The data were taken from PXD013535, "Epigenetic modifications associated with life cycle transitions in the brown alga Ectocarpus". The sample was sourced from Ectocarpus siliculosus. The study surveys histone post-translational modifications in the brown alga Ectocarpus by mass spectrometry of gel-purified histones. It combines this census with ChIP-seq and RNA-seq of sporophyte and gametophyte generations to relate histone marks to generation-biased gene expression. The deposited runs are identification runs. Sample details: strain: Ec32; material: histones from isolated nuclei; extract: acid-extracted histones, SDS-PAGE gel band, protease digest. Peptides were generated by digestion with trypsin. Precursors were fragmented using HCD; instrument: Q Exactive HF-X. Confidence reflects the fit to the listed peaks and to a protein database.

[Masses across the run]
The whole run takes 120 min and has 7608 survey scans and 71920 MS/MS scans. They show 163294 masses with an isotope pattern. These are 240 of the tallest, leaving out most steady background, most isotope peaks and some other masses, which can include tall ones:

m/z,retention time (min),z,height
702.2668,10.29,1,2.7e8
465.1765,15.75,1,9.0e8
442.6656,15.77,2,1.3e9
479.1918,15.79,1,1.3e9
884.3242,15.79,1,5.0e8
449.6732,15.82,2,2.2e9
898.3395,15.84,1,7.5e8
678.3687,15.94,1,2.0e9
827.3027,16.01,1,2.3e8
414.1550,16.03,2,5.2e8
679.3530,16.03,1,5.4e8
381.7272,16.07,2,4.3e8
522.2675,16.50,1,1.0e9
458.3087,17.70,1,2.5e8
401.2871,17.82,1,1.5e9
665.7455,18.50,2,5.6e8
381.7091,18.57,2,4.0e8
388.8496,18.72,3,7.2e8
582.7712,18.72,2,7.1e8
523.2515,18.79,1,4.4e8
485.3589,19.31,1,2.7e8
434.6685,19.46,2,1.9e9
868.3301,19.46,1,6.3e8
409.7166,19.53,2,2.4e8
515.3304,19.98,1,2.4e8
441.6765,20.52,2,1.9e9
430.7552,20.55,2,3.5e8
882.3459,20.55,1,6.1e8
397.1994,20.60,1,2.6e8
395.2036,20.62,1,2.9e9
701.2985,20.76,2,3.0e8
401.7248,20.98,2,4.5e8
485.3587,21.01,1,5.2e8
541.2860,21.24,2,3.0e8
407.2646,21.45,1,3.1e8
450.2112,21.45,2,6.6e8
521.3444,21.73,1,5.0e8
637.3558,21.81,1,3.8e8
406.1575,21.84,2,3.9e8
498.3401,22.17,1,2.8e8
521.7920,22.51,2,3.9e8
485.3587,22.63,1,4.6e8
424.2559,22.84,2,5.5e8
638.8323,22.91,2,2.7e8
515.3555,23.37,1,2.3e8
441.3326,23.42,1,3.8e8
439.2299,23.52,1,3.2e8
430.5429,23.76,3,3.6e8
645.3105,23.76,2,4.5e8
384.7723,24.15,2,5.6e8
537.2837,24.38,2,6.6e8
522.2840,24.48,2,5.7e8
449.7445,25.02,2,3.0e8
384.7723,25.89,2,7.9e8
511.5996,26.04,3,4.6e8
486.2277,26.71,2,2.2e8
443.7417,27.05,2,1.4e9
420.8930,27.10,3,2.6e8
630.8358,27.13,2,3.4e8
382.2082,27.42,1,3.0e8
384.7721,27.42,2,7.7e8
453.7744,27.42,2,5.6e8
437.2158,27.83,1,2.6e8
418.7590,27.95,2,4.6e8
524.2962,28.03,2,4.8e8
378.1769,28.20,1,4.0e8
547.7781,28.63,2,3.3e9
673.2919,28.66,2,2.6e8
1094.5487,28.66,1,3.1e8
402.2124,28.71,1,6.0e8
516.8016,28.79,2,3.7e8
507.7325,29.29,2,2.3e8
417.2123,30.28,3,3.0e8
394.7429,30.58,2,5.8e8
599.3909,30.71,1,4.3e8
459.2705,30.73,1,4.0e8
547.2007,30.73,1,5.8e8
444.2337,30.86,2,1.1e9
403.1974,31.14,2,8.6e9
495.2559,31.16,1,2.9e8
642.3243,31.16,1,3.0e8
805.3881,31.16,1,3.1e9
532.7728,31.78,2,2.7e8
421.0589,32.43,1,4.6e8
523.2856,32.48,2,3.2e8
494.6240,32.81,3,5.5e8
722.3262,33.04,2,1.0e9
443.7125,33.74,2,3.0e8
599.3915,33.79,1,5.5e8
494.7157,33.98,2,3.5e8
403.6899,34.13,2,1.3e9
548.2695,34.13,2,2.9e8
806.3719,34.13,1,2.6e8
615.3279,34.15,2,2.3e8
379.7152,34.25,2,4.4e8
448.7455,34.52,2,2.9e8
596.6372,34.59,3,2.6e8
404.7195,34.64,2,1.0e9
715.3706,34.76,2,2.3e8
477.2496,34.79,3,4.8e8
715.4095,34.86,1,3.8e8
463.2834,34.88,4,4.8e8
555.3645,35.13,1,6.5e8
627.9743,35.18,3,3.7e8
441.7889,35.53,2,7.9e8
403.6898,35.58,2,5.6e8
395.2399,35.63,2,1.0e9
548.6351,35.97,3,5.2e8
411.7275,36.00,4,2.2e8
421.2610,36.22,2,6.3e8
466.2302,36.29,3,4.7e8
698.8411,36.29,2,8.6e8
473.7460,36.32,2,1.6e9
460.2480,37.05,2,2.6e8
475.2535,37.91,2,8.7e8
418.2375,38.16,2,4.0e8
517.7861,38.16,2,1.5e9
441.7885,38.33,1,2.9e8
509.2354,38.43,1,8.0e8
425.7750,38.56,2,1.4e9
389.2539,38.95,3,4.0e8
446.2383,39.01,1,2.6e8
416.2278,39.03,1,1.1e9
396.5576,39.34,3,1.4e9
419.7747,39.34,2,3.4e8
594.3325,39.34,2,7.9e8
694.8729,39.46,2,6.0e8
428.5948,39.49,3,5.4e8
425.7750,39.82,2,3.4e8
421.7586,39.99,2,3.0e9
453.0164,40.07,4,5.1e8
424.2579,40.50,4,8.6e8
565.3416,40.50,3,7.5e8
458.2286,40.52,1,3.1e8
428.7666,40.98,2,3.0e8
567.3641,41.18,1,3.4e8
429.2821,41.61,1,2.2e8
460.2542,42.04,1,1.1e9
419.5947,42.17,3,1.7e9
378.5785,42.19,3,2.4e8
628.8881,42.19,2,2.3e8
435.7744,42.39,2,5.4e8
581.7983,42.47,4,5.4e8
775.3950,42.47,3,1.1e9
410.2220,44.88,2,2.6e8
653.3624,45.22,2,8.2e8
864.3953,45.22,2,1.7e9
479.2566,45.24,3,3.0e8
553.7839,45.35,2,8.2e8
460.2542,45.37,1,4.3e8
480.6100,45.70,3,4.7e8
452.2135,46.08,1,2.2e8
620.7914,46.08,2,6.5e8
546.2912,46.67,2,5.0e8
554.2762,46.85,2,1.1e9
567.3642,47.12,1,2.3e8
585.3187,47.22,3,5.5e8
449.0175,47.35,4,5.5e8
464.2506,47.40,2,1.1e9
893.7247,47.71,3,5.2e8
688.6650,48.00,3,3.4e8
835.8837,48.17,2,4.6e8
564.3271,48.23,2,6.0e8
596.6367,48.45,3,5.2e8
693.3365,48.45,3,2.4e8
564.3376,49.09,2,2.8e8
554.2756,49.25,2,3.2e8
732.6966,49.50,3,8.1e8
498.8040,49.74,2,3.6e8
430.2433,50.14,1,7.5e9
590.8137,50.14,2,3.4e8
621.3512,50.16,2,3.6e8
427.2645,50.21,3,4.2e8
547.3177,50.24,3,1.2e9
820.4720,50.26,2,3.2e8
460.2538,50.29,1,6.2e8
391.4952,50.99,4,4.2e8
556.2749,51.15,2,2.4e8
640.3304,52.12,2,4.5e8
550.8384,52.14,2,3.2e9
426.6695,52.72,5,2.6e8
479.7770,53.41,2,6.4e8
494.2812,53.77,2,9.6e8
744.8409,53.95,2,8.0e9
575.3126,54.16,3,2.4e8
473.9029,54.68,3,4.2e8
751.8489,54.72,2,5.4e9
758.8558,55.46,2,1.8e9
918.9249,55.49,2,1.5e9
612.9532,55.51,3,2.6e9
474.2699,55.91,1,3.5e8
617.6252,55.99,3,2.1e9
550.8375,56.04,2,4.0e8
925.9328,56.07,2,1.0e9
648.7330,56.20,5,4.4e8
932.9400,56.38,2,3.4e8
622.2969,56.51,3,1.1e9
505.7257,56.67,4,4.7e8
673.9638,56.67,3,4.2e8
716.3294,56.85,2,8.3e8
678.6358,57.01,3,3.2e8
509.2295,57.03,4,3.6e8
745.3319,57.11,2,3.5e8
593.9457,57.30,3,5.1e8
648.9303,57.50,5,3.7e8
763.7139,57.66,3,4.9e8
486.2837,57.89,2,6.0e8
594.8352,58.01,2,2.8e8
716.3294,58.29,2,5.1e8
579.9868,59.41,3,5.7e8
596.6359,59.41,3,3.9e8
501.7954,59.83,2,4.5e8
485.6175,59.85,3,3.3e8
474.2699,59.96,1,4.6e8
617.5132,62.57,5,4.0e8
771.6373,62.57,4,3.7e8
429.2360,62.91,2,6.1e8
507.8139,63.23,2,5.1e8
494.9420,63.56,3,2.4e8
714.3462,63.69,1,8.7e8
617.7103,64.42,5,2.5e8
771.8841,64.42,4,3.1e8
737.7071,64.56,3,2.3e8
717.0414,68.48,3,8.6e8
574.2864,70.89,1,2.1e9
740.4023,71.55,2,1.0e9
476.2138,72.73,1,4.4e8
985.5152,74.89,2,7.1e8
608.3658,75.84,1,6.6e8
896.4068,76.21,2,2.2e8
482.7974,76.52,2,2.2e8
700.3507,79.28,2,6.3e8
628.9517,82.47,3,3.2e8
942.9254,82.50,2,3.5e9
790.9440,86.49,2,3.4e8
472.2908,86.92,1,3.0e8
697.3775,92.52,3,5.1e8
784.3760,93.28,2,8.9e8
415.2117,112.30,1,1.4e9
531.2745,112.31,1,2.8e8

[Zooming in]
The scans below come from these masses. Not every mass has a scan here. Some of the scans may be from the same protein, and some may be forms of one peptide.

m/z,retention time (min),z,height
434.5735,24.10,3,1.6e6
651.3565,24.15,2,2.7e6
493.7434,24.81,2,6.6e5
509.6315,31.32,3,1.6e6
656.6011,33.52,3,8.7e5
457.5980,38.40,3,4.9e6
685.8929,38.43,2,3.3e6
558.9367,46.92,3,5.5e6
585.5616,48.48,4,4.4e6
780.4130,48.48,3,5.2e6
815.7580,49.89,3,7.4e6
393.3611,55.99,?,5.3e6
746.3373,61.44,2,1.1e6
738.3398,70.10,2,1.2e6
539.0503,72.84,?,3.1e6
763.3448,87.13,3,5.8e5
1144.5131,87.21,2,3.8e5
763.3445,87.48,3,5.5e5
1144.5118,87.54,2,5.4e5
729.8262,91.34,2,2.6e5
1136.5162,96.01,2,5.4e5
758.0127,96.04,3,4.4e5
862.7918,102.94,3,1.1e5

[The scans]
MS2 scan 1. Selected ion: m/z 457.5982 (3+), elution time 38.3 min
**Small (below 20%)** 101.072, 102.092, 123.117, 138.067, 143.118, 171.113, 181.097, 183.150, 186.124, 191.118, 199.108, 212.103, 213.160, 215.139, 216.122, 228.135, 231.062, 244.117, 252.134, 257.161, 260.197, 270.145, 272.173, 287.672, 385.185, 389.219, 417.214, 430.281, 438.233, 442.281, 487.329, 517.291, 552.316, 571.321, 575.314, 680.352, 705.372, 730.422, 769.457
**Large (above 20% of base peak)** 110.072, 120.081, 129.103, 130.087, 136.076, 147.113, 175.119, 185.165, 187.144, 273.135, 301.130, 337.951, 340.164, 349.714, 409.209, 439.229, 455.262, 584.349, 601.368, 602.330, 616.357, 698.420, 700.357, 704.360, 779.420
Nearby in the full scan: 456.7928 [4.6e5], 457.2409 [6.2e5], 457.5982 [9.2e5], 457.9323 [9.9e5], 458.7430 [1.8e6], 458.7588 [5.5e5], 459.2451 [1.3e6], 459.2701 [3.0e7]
Call: GKPTAFAPNQVIK - confident
From: peptidylprolyl isomerase (FKB11, D8LFF7)
Peak identities: 101.07 immonium Q; 120.08 immonium F; 129.10 y1-H2O; 130.09 y1-NH3; 147.11 y1; 186.12 b2; 228.14 b5^2; 252.13 int. PTA-H2O; 260.20 y2; 270.15 int. PTA; 340.16 int. PNQ; 349.71 y6^2; 417.21 int. PTAF; 438.23 b5-NH3; 439.23 int. PNQV; 455.26 b5; 487.33 y4; 552.32 int. PNQVI; 601.37 y5; 602.33 b6; 698.42 y6; 769.46 y7

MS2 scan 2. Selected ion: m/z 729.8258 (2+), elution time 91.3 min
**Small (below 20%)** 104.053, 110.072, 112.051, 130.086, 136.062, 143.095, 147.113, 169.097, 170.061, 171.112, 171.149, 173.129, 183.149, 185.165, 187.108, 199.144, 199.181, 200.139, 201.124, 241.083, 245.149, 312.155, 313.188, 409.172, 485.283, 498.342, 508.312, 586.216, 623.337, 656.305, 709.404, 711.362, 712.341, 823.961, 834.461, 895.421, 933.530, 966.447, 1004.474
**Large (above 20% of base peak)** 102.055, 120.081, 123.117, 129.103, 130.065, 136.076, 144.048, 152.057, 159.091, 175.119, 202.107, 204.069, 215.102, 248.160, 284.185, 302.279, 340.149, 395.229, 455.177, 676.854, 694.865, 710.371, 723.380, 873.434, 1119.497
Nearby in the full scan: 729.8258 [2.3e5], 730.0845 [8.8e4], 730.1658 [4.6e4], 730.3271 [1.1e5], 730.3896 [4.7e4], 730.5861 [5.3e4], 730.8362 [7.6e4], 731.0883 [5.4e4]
Call: (pyro)-QEVDMYSDLFTK - confident
From: Mitochondrial import inner membrane translocase subunit (Tim10, D8LMX7)
Peak identities: 102.06 immonium E; 104.05 immonium M; 120.08 immonium F; 129.10 y1-H2O; 130.09 y1-NH3; 136.08 immonium Y; 147.11 y1; 241.08 b2; 248.16 y2; 312.16 a3; 340.15 b3; 395.23 y3; 455.18 b4; 508.31 y4; 586.22 b5; 623.34 y5; 710.37 y6; 873.43 y7; 1004.47 y8; 1119.50 y9

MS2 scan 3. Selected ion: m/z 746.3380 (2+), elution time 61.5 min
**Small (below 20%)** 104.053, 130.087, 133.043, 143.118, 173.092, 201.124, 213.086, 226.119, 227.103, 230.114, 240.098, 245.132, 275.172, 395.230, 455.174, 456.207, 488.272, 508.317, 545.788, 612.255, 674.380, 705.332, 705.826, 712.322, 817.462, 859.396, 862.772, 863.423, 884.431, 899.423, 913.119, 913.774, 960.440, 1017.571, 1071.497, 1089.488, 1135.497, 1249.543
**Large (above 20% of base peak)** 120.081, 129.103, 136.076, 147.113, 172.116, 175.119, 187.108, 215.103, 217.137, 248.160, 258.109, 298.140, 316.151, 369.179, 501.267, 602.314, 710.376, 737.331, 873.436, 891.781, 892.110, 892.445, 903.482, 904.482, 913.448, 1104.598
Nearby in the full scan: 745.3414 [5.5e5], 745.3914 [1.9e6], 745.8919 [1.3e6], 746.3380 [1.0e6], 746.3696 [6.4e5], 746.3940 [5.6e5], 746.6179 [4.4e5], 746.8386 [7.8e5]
Compared with scan 2, the neutral mass is about 33.02 Da heavier. Recurring here: that scan's y1, y2, y3, y4, y6 and y7.
Call: QEVDM(ox)YSDLFTK - confident
From: Mitochondrial import inner membrane translocase subunit (Tim10, D8LMX7)
Peak identities: 104.05 immonium M; 120.08 immonium F; 129.10 y1-H2O; 130.09 y1-NH3; 136.08 immonium Y; 147.11 y1; 230.11 a2; 240.10 b2-H2O; 248.16 y2; 258.11 b2; 395.23 y3; 455.17 b4-NH3; 508.32 y4; 710.38 y6; 737.33 prec-H2O^2; 873.44 y7; 1071.50 y9-CH4SO; 1135.50 y9
Another precursor seems to contribute: DVTASLSTLTPEQK [z=2] - 215.10 b2; 275.17 y2; 316.15 b3; 501.27 y4; 602.31 y5; 903.48 y8

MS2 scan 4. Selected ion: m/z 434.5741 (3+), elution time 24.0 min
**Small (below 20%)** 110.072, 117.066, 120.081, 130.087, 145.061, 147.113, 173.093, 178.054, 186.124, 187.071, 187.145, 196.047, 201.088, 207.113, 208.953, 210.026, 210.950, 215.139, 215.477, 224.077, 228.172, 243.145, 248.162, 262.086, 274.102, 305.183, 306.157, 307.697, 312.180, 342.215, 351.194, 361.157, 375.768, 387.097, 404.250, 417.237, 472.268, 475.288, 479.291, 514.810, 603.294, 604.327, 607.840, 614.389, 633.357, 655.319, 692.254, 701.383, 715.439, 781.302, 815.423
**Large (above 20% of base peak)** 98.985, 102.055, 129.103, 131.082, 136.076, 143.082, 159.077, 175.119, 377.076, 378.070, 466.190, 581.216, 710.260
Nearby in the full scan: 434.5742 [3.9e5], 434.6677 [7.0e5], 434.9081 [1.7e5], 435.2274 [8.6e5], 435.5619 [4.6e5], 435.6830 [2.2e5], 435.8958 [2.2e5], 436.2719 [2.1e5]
Call: SGEAGGKTPLVGTK - confident
From: peptidylprolyl isomerase (FKB11, D8LFF7)
Peak identities: 102.06 immonium E; 117.07 a2; 129.10 y1-H2O; 130.09 y1-NH3; 145.06 b2; 147.11 y1; 248.16 y2; 274.10 b3; 305.18 y3; 307.70 y6^2; 404.25 y4; 479.29 y10^2; 514.81 y11^2; 607.84 y13^2; 614.39 y6; 715.44 y7

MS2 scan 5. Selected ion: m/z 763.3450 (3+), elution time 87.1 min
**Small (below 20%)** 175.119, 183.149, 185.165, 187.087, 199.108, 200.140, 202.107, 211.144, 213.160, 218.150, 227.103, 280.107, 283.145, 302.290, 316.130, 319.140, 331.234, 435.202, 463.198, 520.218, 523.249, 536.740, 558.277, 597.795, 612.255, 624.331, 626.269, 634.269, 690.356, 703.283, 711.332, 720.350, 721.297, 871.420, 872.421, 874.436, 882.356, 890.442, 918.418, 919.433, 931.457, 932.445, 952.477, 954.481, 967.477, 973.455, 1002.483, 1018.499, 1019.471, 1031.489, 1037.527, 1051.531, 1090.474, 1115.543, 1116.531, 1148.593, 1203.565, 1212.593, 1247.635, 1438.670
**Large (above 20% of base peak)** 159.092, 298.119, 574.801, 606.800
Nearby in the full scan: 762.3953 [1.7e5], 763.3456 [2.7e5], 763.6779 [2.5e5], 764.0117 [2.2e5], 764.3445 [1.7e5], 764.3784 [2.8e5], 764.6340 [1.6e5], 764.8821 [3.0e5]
Call: (ac)-SWFGNSEPEPPSGPSPM(ox)DLAK - confident
From: Mitochondrial import inner membrane translocase subunit (Tim10, D8LMX7)
Peak identities: 159.09 immonium W; 199.11 int. EP-CO; 200.14 y2-H2O; 218.15 y2; 227.10 int. EP; 298.12 b2-H2O; 316.13 b2; 319.14 int. FGN; 331.23 y3; 435.20 a3; 463.20 b3; 520.22 b4; 523.25 int. PPSGPS; 558.28 y11^2; 574.80 y12-CH4SO^2; 597.80 y12-H2O^2; 606.80 y12^2; 634.27 b5; 690.36 y6; 703.28 b6-H2O; 711.33 y14-NH3^2; 721.30 b6; 874.44 y8; 931.46 y9; 1018.50 y10; 1115.54 y11; 1148.59 y12-CH4SO; 1212.59 y12

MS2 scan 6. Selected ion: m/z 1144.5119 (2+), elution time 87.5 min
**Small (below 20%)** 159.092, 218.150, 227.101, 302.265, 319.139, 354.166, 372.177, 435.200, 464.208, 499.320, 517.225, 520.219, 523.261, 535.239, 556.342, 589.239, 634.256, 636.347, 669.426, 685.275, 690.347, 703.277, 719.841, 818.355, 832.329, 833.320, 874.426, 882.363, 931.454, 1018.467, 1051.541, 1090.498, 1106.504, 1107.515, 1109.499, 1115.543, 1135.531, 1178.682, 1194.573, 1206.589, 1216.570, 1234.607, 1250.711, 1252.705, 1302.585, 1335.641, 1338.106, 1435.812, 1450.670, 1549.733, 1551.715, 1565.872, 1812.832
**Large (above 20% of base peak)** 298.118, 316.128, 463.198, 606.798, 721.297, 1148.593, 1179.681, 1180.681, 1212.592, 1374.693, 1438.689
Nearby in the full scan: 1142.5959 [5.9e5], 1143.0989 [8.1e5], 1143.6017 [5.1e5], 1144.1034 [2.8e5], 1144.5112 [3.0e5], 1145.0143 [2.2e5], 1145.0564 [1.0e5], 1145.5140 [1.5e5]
Same neutral mass as scan 5, in a different charge state and at about the same time. Shared peaks include that scan's b6, y2, y6, y8, y9, y11, y12 and y12^2.
Call: (ac)-SWFGNSEPEPPSGPSPM(ox)DLAK - confident
From: Mitochondrial import inner membrane translocase subunit (Tim10, D8LMX7)
Peak identities: 159.09 immonium W; 218.15 y2; 227.10 int. EP; 298.12 b2-H2O; 316.13 b2; 319.14 int. FGN; 435.20 a3; 463.20 b3; 520.22 b4; 606.80 y12^2; 634.26 b5; 690.35 y6; 703.28 b6-H2O; 719.84 y14^2; 721.30 b6; 832.33 b7-H2O; 833.32 b7-NH3; 874.43 y8; 931.45 y9; 1051.54 y11-CH4SO; 1115.54 y11; 1148.59 y12-CH4SO; 1194.57 y12-H2O; 1212.59 y12; 1374.69 y14-CH4SO; 1438.69 y14; 1549.73 y15-H2O

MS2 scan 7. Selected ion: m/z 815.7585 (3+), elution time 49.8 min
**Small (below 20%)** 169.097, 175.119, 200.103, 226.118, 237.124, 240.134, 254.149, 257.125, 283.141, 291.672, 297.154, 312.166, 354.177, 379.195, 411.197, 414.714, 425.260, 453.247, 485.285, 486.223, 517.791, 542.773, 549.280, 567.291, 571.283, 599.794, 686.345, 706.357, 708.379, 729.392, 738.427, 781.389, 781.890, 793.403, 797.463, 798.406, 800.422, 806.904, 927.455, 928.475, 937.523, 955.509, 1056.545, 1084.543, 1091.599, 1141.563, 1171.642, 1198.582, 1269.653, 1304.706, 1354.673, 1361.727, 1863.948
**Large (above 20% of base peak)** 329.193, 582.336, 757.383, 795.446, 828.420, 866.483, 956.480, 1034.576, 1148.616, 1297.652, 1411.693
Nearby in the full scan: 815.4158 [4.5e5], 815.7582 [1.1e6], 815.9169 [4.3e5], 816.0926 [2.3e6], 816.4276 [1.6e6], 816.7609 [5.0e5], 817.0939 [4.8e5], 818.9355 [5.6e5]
Call: RAEESLAAQQGGVGGPAAGGVPGVPGR - confident
From: Mitochondrial import inner membrane translocase subunit (Tim10, D8LMX7)
Peak identities: 169.10 int. PA; 175.12 y1; 200.10 int. AQ; 226.12 int. GPA; 240.13 int. PAA; 254.15 int. GVP; 257.13 int. QQ; 283.14 int. GGPA; 291.67 y6^2; 297.15 int. GPAA; 312.17 y3-NH3; 329.19 y3; 354.18 int. PAAGG; 379.20 b7^2; 414.71 b8^2; 453.25 int. PAAGGV; 485.29 y5; 517.79 y12^2; 542.77 b10^2; 571.28 b11^2; 582.34 y6; 599.79 b12^2; 686.35 b6; 729.39 a7; 738.43 y8; 757.38 b7; 781.39 b17-H2O^2; 781.89 b17-H2O^2 13C; 795.45 y9; 800.42 a8; 828.42 b8; 866.48 y10; 937.52 y11; 956.48 b9; 1034.58 y12; 1056.55 a10; 1084.54 b10; 1091.60 y13; 1141.56 b11; 1148.62 y14; 1198.58 b12; 1269.65 a13; 1297.65 b13; 1304.71 y16; 1354.67 b14; 1361.73 y17; 1411.69 b15

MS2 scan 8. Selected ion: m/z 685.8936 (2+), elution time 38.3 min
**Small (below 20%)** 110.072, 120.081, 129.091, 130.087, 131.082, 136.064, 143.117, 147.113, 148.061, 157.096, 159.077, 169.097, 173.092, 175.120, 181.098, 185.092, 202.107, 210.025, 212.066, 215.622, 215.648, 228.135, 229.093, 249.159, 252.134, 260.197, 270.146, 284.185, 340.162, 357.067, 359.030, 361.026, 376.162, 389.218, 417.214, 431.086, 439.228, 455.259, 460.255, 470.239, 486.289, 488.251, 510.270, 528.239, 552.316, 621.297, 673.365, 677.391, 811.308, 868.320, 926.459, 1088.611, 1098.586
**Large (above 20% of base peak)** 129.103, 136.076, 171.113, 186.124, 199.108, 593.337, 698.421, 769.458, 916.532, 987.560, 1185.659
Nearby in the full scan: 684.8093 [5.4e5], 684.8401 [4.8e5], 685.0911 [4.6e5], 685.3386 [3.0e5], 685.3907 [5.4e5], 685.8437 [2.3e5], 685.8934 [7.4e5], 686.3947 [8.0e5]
Same neutral mass as scan 1, in a different charge state and at about the same time. The peaks in common include that scan's b2, b5, y1, y2, y6 and y7.
Call: GKPTAFAPNQVIK - confident
From: peptidylprolyl isomerase (FKB11, D8LFF7)
Peak identities: 120.08 immonium F; 129.10 y1-H2O; 130.09 y1-NH3; 147.11 y1; 169.10 b2-NH3; 186.12 b2; 252.13 int. PTA-H2O; 260.20 y2; 270.15 int. PTA; 340.16 int. PNQ; 417.21 int. PTAF; 439.23 int. PNQV; 455.26 b5; 488.25 int. PTAFA; 552.32 int. PNQVI; 593.34 y11^2; 673.37 b7; 698.42 y6; 769.46 y7; 916.53 y8; 987.56 y9; 1088.61 y10; 1185.66 y11

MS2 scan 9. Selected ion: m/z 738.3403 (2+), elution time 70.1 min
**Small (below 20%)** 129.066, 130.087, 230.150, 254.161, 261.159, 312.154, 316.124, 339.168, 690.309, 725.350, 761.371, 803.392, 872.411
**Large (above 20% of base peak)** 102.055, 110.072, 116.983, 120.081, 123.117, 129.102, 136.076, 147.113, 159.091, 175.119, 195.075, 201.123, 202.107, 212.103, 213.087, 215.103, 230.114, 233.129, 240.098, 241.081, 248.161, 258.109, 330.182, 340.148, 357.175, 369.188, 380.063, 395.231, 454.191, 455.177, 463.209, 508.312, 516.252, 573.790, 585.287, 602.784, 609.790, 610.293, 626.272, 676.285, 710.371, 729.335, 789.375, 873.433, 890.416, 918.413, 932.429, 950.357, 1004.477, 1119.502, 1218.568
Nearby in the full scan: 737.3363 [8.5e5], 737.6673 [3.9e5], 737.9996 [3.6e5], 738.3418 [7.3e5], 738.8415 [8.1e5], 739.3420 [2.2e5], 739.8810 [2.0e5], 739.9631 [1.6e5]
Compared with scan 3, this peptide measures about 16.00 Da lighter. Recurring here: that scan's b2, y1, y2, y3, y4, y6 and y7. Shifted by that mass: scan 3's y9 to 1119.50.
Call: QEVDMYSDLFTK - confident
From: Mitochondrial import inner membrane translocase subunit (Tim10, D8LMX7)
Peak identities: 102.06 immonium E; 120.08 immonium F; 129.10 y1-H2O; 130.09 y1-NH3; 136.08 immonium Y; 147.11 y1; 215.10 int. VD; 230.11 a2; 230.15 y2-H2O; 240.10 b2-H2O; 241.08 b2-NH3; 248.16 y2; 258.11 b2; 261.16 int. LF; 339.17 b3-H2O; 340.15 b3-NH3; 357.18 b3; 395.23 y3; 454.19 b4-H2O; 455.18 b4-NH3; 508.31 y4; 609.79 y10^2; 610.29 y10^2 13C; 710.37 y6; 729.34 prec-H2O^2; 873.43 y7; 950.36 b8-H2O; 1004.48 y8; 1119.50 y9; 1218.57 y10

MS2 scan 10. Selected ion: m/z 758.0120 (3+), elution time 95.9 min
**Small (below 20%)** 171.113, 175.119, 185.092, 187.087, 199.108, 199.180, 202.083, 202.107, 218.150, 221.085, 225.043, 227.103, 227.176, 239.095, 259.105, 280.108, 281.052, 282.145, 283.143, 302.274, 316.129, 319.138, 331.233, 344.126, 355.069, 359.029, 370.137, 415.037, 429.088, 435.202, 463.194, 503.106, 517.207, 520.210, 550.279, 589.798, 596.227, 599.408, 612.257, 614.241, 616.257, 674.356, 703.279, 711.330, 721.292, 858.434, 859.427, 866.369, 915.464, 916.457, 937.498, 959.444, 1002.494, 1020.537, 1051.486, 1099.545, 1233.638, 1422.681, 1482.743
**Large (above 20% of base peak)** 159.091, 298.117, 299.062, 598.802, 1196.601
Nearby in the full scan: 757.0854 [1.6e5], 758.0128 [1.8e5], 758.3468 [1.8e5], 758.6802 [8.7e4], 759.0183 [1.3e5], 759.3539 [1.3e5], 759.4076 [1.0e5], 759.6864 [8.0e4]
Relative to scan 6, the neutral mass is about 16.00 Da lighter. Recurring here: that scan's b2, b3, b4, b6 and y2. Moved by the same mass: that scan's y6 to 674.36, y8 to 858.43, y9 to 915.46, y11 to 1099.55, y12 to 1196.60.
Call: (ac)-SWFGNSEPEPPSGPSPMDLAK - confident
From: Mitochondrial import inner membrane translocase subunit (Tim10, D8LMX7)
Peak identities: 159.09 immonium W; 185.09 int. PS; 199.11 int. EP-CO; 202.08 int. NS; 218.15 y2; 227.10 int. EP; 259.11 int. GNS; 282.15 int. PPS; 298.12 b2-H2O; 316.13 b2; 319.14 int. FGN; 331.23 y3; 344.13 int. PMD; 435.20 a3; 463.19 b3; 520.21 b4; 550.28 y11^2; 589.80 y12-H2O^2; 598.80 y12^2; 616.26 b5-H2O; 674.36 y6; 703.28 b6-H2O; 721.29 b6; 858.43 y8; 915.46 y9; 1002.49 y10; 1099.55 y11; 1196.60 y12; 1422.68 y14

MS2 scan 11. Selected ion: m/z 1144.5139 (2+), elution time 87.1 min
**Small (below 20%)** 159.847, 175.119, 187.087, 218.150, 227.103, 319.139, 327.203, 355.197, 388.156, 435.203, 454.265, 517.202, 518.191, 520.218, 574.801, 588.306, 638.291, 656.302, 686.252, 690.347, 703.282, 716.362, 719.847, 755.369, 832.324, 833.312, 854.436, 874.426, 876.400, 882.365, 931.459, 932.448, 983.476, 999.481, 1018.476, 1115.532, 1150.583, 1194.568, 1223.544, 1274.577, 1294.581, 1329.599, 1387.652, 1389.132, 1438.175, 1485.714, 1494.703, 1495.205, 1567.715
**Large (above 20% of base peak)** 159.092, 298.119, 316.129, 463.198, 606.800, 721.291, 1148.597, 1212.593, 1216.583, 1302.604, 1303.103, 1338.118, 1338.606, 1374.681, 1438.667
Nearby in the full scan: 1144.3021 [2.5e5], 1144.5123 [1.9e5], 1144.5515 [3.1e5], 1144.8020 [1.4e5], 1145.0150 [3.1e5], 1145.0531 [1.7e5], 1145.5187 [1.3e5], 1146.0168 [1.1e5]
Same neutral mass as scan 5, in a different charge state and at about the same time. Recurring here: that scan's b6, y2, y6, y8, y9, y11, y12 and y12^2.
Call: (ac)-SWFGNSEPEPPSGPSPM(ox)DLAK - confident
From: Mitochondrial import inner membrane translocase subunit (Tim10, D8LMX7)
Peak identities: 159.09 immonium W; 218.15 y2; 227.10 int. EP; 298.12 b2-H2O; 316.13 b2; 319.14 int. FGN; 435.20 a3; 463.20 b3; 520.22 b4; 574.80 y12-CH4SO^2; 606.80 y12^2; 690.35 y6; 703.28 b6-H2O; 719.85 y14^2; 721.29 b6; 832.32 b7-H2O; 833.31 b7-NH3; 874.43 y8; 876.40 y17-NH3^2; 931.46 y9; 1018.48 y10; 1115.53 y11; 1148.60 y12-CH4SO; 1194.57 y12-H2O; 1212.59 y12; 1374.68 y14-CH4SO; 1438.67 y14; 1567.72 y15

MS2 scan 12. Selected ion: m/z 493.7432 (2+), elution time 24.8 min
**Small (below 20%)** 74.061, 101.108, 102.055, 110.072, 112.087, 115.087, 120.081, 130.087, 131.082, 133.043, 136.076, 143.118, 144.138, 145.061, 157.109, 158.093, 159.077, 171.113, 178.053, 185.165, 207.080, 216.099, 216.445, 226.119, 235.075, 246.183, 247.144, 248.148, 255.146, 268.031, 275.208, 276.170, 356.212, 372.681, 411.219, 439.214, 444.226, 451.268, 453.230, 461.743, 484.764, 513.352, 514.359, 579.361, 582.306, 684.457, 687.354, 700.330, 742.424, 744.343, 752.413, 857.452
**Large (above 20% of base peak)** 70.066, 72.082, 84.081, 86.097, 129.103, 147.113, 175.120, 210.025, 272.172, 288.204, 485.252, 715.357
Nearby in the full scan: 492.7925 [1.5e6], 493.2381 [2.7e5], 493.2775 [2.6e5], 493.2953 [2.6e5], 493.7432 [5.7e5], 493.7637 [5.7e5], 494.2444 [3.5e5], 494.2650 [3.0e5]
Call: M(ox)SGLC(cam)FKK - confident
From: Mitochondrial import inner membrane translocase subunit (Tim10, D8LMX7)
Peak identities: 84.08 immonium K-NH3; 86.10 immonium L/I; 101.11 immonium K; 120.08 immonium F; 129.10 y1-H2O; 130.09 y1-NH3; 133.04 immonium C(cam); 147.11 y1; 207.08 a2; 235.08 b2; 275.21 y2; 411.22 y7-H2O^2; 461.74 prec-CH4SO^2; 582.31 y4; 752.41 y6

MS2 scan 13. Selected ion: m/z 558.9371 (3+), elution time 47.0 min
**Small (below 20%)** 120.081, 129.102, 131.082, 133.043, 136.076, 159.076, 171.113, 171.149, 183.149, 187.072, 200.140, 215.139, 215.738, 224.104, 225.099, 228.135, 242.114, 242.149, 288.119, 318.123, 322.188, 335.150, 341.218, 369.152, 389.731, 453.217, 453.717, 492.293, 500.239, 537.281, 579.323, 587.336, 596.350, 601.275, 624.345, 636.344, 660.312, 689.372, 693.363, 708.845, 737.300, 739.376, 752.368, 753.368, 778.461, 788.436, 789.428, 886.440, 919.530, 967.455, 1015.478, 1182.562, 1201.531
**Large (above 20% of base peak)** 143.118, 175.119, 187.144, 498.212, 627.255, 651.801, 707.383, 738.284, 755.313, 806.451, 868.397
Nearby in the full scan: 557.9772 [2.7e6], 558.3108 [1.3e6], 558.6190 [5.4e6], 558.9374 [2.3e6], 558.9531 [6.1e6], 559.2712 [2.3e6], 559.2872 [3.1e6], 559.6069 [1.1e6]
Call: GTTITGEEFDSSFKR - confident
From: peptidylprolyl isomerase (FKB11, D8LFF7)
Peak identities: 120.08 immonium F; 131.08 a2; 159.08 b2; 175.12 y1; 242.11 b3-H2O; 601.28 y10^2; 624.35 y5; 651.80 y11^2; 660.31 b7; 739.38 y6; 886.44 y7; 1015.48 y8; 1201.53 y10
Another precursor seems to contribute: GIALHSQVIQEYC(cam)R [z=3] - 171.11 b2; 242.15 b3; 335.15 y2; 492.29 b5; 498.21 y3; 579.32 b6; 627.26 y4; 707.38 b7; 755.31 y5; 806.45 b8; 868.40 y6; 919.53 b9; 1182.56 y9

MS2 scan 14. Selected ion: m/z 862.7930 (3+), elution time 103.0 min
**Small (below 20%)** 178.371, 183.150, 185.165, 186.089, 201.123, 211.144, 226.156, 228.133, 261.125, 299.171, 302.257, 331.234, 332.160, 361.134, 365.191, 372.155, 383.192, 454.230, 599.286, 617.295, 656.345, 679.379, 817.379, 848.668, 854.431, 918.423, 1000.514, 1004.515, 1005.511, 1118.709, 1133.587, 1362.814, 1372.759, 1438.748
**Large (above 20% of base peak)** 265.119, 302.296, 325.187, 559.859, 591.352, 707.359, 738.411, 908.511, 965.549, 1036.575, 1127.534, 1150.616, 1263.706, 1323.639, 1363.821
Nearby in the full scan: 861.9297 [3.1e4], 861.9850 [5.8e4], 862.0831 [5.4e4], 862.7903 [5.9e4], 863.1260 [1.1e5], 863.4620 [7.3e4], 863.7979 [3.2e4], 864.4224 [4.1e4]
Call: EYPLNPLGDAGPVINAGGLFPYAIK - fairly confident
From: 3-isopropylmalate dehydratase (Esi_0069_0026, D8LRK8)
Peak identities: 183.15 int. PL-CO; 211.14 int. PL; 228.13 int. LN; 261.13 int. YP; 265.12 a2; 299.17 int. INA; 325.19 int. PLN; 331.23 y3; 332.16 int. PYA; 372.16 b3-H2O; 383.19 int. PLGD; 454.23 int. PLGDA; 591.35 y5; 599.29 b5-H2O; 617.30 b5; 738.41 y6; 908.51 y8; 965.55 y9; 1036.58 y10; 1127.53 b11; 1133.59 y11-NH3; 1150.62 y11; 1263.71 y12; 1323.64 b13

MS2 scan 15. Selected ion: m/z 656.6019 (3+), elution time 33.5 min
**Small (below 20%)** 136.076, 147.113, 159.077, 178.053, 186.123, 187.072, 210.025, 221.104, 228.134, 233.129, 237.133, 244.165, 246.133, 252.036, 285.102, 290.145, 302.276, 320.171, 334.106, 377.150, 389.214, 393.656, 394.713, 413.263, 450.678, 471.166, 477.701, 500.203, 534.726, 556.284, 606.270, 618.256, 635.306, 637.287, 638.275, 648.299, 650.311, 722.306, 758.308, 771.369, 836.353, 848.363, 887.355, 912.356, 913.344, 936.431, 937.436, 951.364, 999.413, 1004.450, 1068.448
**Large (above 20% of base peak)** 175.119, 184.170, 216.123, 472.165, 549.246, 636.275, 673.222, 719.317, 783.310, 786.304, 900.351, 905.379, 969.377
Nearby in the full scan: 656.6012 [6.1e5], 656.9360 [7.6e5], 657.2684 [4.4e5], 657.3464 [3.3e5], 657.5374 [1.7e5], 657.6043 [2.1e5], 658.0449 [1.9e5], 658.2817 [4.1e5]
Call: M(ox)HGESDLNVGEM(ox)SC(cam)VDR - confident
From: Mitochondrial import inner membrane translocase subunit (Tim10, D8LMX7)
Peak identities: 159.08 int. GE-CO; 175.12 y1; 187.07 int. GE; 221.10 b2-CH4SO; 228.13 int. LN; 285.10 b2; 290.15 y2; 334.11 int. GEM(ox); 389.21 y3; 393.66 b7^2; 450.68 b8^2; 471.17 b4; 534.73 y9^2; 549.25 y4; 636.28 y5; 648.30 y11^2; 673.22 b6; 719.32 y6-CH4SO; 722.31 b7-CH4SO; 783.31 y6; 786.30 b7; 836.35 b8-CH4SO; 900.35 b8; 905.38 y8-CH4SO; 912.36 y7; 951.36 y8-H2O; 969.38 y8; 999.41 b9; 1004.45 y9-CH4SO; 1068.45 y9

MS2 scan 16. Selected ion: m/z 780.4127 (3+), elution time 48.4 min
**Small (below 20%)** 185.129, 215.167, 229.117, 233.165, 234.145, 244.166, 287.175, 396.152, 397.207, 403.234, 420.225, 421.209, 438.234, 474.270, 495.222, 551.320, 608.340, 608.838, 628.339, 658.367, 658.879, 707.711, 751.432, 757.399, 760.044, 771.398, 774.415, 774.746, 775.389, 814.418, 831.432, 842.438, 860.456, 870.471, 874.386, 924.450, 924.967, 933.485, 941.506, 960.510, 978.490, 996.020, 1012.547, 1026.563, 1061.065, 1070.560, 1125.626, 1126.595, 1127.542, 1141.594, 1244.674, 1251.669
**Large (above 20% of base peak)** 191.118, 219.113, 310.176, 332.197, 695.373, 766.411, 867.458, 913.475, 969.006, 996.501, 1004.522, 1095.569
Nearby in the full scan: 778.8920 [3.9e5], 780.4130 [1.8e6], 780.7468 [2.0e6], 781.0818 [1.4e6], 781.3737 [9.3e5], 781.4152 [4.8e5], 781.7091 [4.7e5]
Call: AFLAANKDKEGVVETASGLQYK - confident
From: peptidylprolyl isomerase (FKB11, D8LFF7)
Peak identities: 185.13 int. LA; 191.12 a2; 219.11 b2; 229.12 int. VE; 310.18 y2; 332.20 b3; 403.23 b4; 420.23 y3-H2O; 421.21 y3-NH3; 438.23 y3; 474.27 b5; 551.32 y4; 608.34 y5; 695.37 y6; 707.71 y20^3; 766.41 y7; 774.42 prec-H2O^3; 774.75 prec-H2O^3 13C; 814.42 b8-NH3; 831.43 b8; 867.46 y8; 924.97 y17-NH3^2; 933.49 y17^2; 969.01 y18^2; 978.49 y9-H2O; 996.50 y9; 1004.52 y19^2; 1061.07 y20^2; 1070.56 b10-H2O; 1095.57 y10; 1244.67 b12; 1251.67 y12

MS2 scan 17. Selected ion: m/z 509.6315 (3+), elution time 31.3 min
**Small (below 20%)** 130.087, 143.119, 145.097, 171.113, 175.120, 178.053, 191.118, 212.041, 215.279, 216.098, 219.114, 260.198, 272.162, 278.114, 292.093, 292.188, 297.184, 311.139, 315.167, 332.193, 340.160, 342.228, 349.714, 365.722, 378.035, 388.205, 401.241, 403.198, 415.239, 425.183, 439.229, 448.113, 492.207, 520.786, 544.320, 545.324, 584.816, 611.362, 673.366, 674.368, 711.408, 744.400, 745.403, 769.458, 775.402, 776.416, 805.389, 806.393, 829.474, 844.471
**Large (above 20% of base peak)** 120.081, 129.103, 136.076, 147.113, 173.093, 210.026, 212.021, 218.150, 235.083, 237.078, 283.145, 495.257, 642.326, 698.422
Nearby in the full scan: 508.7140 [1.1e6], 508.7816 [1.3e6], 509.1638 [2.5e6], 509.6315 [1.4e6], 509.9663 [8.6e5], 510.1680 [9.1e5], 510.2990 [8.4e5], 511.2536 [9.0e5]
Compared with scan 1, the neutral mass is about 156.10 Da heavier. Recurring here: scan 1's y1, y2, y6, y6^2 and y7. Moved by the same mass: scan 1's b2 to 342.23 (b3 here), b5 to 611.36 (b6 here).
Call: RGKPTAFAPNQVIK - confident
From: peptidylprolyl isomerase (FKB11, D8LFF7)
Peak identities: 120.08 immonium F; 129.10 y1-H2O; 130.09 y1-NH3; 147.11 y1; 260.20 y2; 297.18 b6-H2O^2; 342.23 b3; 349.71 y6^2; 415.24 b8^2; 520.79 b10^2; 584.82 b11^2; 611.36 b6; 698.42 y6; 769.46 y7; 829.47 b8
Another precursor seems to contribute: TAVAEGLAQR [z=2] - 173.09 b2; 175.12 y1; 272.16 b3; 544.32 y5; 673.37 y6; 744.40 y7

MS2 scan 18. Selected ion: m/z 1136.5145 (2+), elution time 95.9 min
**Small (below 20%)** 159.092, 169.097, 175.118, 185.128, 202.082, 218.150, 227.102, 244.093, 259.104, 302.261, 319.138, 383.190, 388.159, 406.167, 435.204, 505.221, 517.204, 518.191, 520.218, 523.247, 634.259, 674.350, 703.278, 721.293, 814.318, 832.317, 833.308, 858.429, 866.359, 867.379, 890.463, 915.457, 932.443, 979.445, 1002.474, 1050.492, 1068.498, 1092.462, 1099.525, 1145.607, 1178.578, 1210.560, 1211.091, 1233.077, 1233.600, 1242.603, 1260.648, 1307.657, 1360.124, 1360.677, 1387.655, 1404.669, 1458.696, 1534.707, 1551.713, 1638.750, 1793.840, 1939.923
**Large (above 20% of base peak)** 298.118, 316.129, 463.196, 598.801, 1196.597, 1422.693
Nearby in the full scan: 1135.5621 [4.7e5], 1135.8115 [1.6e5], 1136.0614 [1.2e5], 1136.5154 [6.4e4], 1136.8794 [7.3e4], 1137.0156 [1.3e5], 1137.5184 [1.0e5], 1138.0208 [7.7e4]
Same neutral mass as scan 10, at another charge and at about the same time. The peaks in common include that scan's y6, y8, y9, y10, y11, y12, y12^2 and y14.
Call: (ac)-SWFGNSEPEPPSGPSPMDLAK - confident
From: Mitochondrial import inner membrane translocase subunit (Tim10, D8LMX7)
Peak identities: 159.09 immonium W; 185.13 int. LA; 202.08 int. NS; 218.15 y2; 227.10 int. EP; 259.10 int. GNS; 298.12 b2-H2O; 316.13 b2; 319.14 int. FGN; 435.20 a3; 463.20 b3; 505.22 int. WFGN; 520.22 b4; 523.25 int. PPSGPS; 598.80 y12^2; 634.26 b5; 674.35 y6; 703.28 b6-H2O; 721.29 b6; 832.32 b7-H2O; 833.31 b7-NH3; 858.43 y8; 915.46 y9; 1002.47 y10; 1099.53 y11; 1178.58 y12-H2O; 1196.60 y12; 1404.67 y14-H2O; 1422.69 y14; 1534.71 y15-NH3; 1551.71 y15; 1638.75 y16

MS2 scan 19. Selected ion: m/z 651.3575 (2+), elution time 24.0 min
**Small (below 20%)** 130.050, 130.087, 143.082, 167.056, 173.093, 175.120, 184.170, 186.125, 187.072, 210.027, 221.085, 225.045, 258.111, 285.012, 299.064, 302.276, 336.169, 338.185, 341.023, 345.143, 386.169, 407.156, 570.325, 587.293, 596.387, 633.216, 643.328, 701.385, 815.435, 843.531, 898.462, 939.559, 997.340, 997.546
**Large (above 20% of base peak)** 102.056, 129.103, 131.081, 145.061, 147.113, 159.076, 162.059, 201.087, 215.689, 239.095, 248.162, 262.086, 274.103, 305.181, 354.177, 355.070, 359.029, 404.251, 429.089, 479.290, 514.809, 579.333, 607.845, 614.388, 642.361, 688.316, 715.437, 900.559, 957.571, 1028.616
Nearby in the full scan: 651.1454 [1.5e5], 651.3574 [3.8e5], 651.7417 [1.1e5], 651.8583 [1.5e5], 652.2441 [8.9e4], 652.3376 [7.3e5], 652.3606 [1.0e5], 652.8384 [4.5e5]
Same neutral mass as scan 4, in a different charge state and at about the same time. Recurring here: that scan's y2, y3, y4, y6, y7, y10^2, y11^2 and y13^2.
Call: SGEAGGKTPLVGTK - confident
From: peptidylprolyl isomerase (FKB11, D8LFF7)
Peak identities: 102.06 immonium E; 129.10 y1-H2O; 130.09 y1-NH3; 131.08 int. GT-CO; 145.06 b2; 147.11 y1; 159.08 int. GT; 173.09 int. EA-CO; 186.13 int. GK; 187.07 int. GE; 201.09 int. EA; 248.16 y2; 258.11 int. GEA; 274.10 b3; 305.18 y3; 345.14 b4; 404.25 y4; 479.29 y10^2; 514.81 y11^2; 570.33 y12-H2O^2; 579.33 y12^2; 596.39 y6-H2O; 607.85 y13^2; 614.39 y6; 642.36 prec-H2O^2; 688.32 b8; 715.44 y7; 843.53 y8; 898.46 b10; 900.56 y9; 939.56 y10-H2O; 957.57 y10; 997.55 b11; 1028.62 y11

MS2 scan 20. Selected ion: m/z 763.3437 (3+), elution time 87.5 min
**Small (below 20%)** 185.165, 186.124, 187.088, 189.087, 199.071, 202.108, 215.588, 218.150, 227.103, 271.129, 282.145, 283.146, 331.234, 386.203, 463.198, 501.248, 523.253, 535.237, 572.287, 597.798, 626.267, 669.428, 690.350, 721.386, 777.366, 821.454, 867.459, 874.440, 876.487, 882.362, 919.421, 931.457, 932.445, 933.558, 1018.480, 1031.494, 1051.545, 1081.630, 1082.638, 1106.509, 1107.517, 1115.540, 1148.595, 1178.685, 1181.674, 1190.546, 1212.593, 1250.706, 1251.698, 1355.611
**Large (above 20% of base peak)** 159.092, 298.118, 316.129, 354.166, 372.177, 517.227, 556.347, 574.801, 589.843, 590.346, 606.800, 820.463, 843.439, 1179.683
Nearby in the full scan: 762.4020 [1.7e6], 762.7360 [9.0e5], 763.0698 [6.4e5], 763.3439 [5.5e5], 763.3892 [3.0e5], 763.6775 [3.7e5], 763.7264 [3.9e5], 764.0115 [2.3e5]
The same neutral mass as scan 6, in a different charge state and at about the same time. The peaks in common include that scan's b3, y2, y6, y8, y9, y11, y12 and y12^2.
Call: (ac)-SWFGNSEPEPPSGPSPM(ox)DLAK - confident
From: Mitochondrial import inner membrane translocase subunit (Tim10, D8LMX7)
Peak identities: 159.09 immonium W; 218.15 y2; 282.15 int. PPS; 298.12 b2-H2O; 316.13 b2; 331.23 y3; 463.20 b3; 523.25 int. PPSGPS; 574.80 y12-CH4SO^2; 597.80 y12-H2O^2; 606.80 y12^2; 690.35 y6; 867.46 y9-CH4SO; 874.44 y8; 931.46 y9; 1018.48 y10; 1051.55 y11-CH4SO; 1115.54 y11; 1148.60 y12-CH4SO; 1212.59 y12

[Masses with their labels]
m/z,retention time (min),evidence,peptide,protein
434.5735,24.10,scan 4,SGEAGGKTPLVGTK,FKB11
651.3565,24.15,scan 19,SGEAGGKTPLVGTK,FKB11
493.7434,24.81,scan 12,M(ox)SGLC(cam)FKK,Tim10
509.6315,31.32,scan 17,RGKPTAFAPNQVIK,FKB11
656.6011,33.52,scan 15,M(ox)HGESDLNVGEM(ox)SC(cam)VDR,Tim10
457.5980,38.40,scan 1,GKPTAFAPNQVIK,FKB11
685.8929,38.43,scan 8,GKPTAFAPNQVIK,FKB11
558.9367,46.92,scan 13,GTTITGEEFDSSFKR,FKB11
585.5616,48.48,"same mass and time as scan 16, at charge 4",AFLAANKDKEGVVETASGLQYK,FKB11
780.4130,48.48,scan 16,AFLAANKDKEGVVETASGLQYK,FKB11
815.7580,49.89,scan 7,RAEESLAAQQGGVGGPAAGGVPGVPGR,Tim10
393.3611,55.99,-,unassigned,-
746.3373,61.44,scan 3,QEVDM(ox)YSDLFTK,Tim10
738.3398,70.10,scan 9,QEVDMYSDLFTK,Tim10
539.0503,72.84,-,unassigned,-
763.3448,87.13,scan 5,(ac)-SWFGNSEPEPPSGPSPM(ox)DLAK,Tim10
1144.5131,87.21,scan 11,(ac)-SWFGNSEPEPPSGPSPM(ox)DLAK,Tim10
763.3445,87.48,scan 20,(ac)-SWFGNSEPEPPSGPSPM(ox)DLAK,Tim10
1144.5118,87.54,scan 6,(ac)-SWFGNSEPEPPSGPSPM(ox)DLAK,Tim10
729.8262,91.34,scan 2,(pyro)-QEVDMYSDLFTK,Tim10
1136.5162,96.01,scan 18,(ac)-SWFGNSEPEPPSGPSPMDLAK,Tim10
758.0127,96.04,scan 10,(ac)-SWFGNSEPEPPSGPSPMDLAK,Tim10
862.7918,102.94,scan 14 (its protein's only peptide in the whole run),EYPLNPLGDAGPVINAGGLFPYAIK,3-isopropylmalate dehydratase (D8LRK8) (rests on one peptide)

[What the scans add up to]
- Scans 1, 4, 8, 13, 16, 17 and 19: 5 peptides of peptidylprolyl isomerase (FKB11, D8LFF7). These scans cover residues 28-49, 53-66 and 73-100 of its 160 residues.
- Scans 2, 3, 5, 6, 7, 9, 10, 11, 12, 15, 18 and 20: 5 peptides of Mitochondrial import inner membrane translocase subunit (Tim10, D8LMX7). These scans cover residues 2-42, 47-63 and 81-107 of its 107 residues.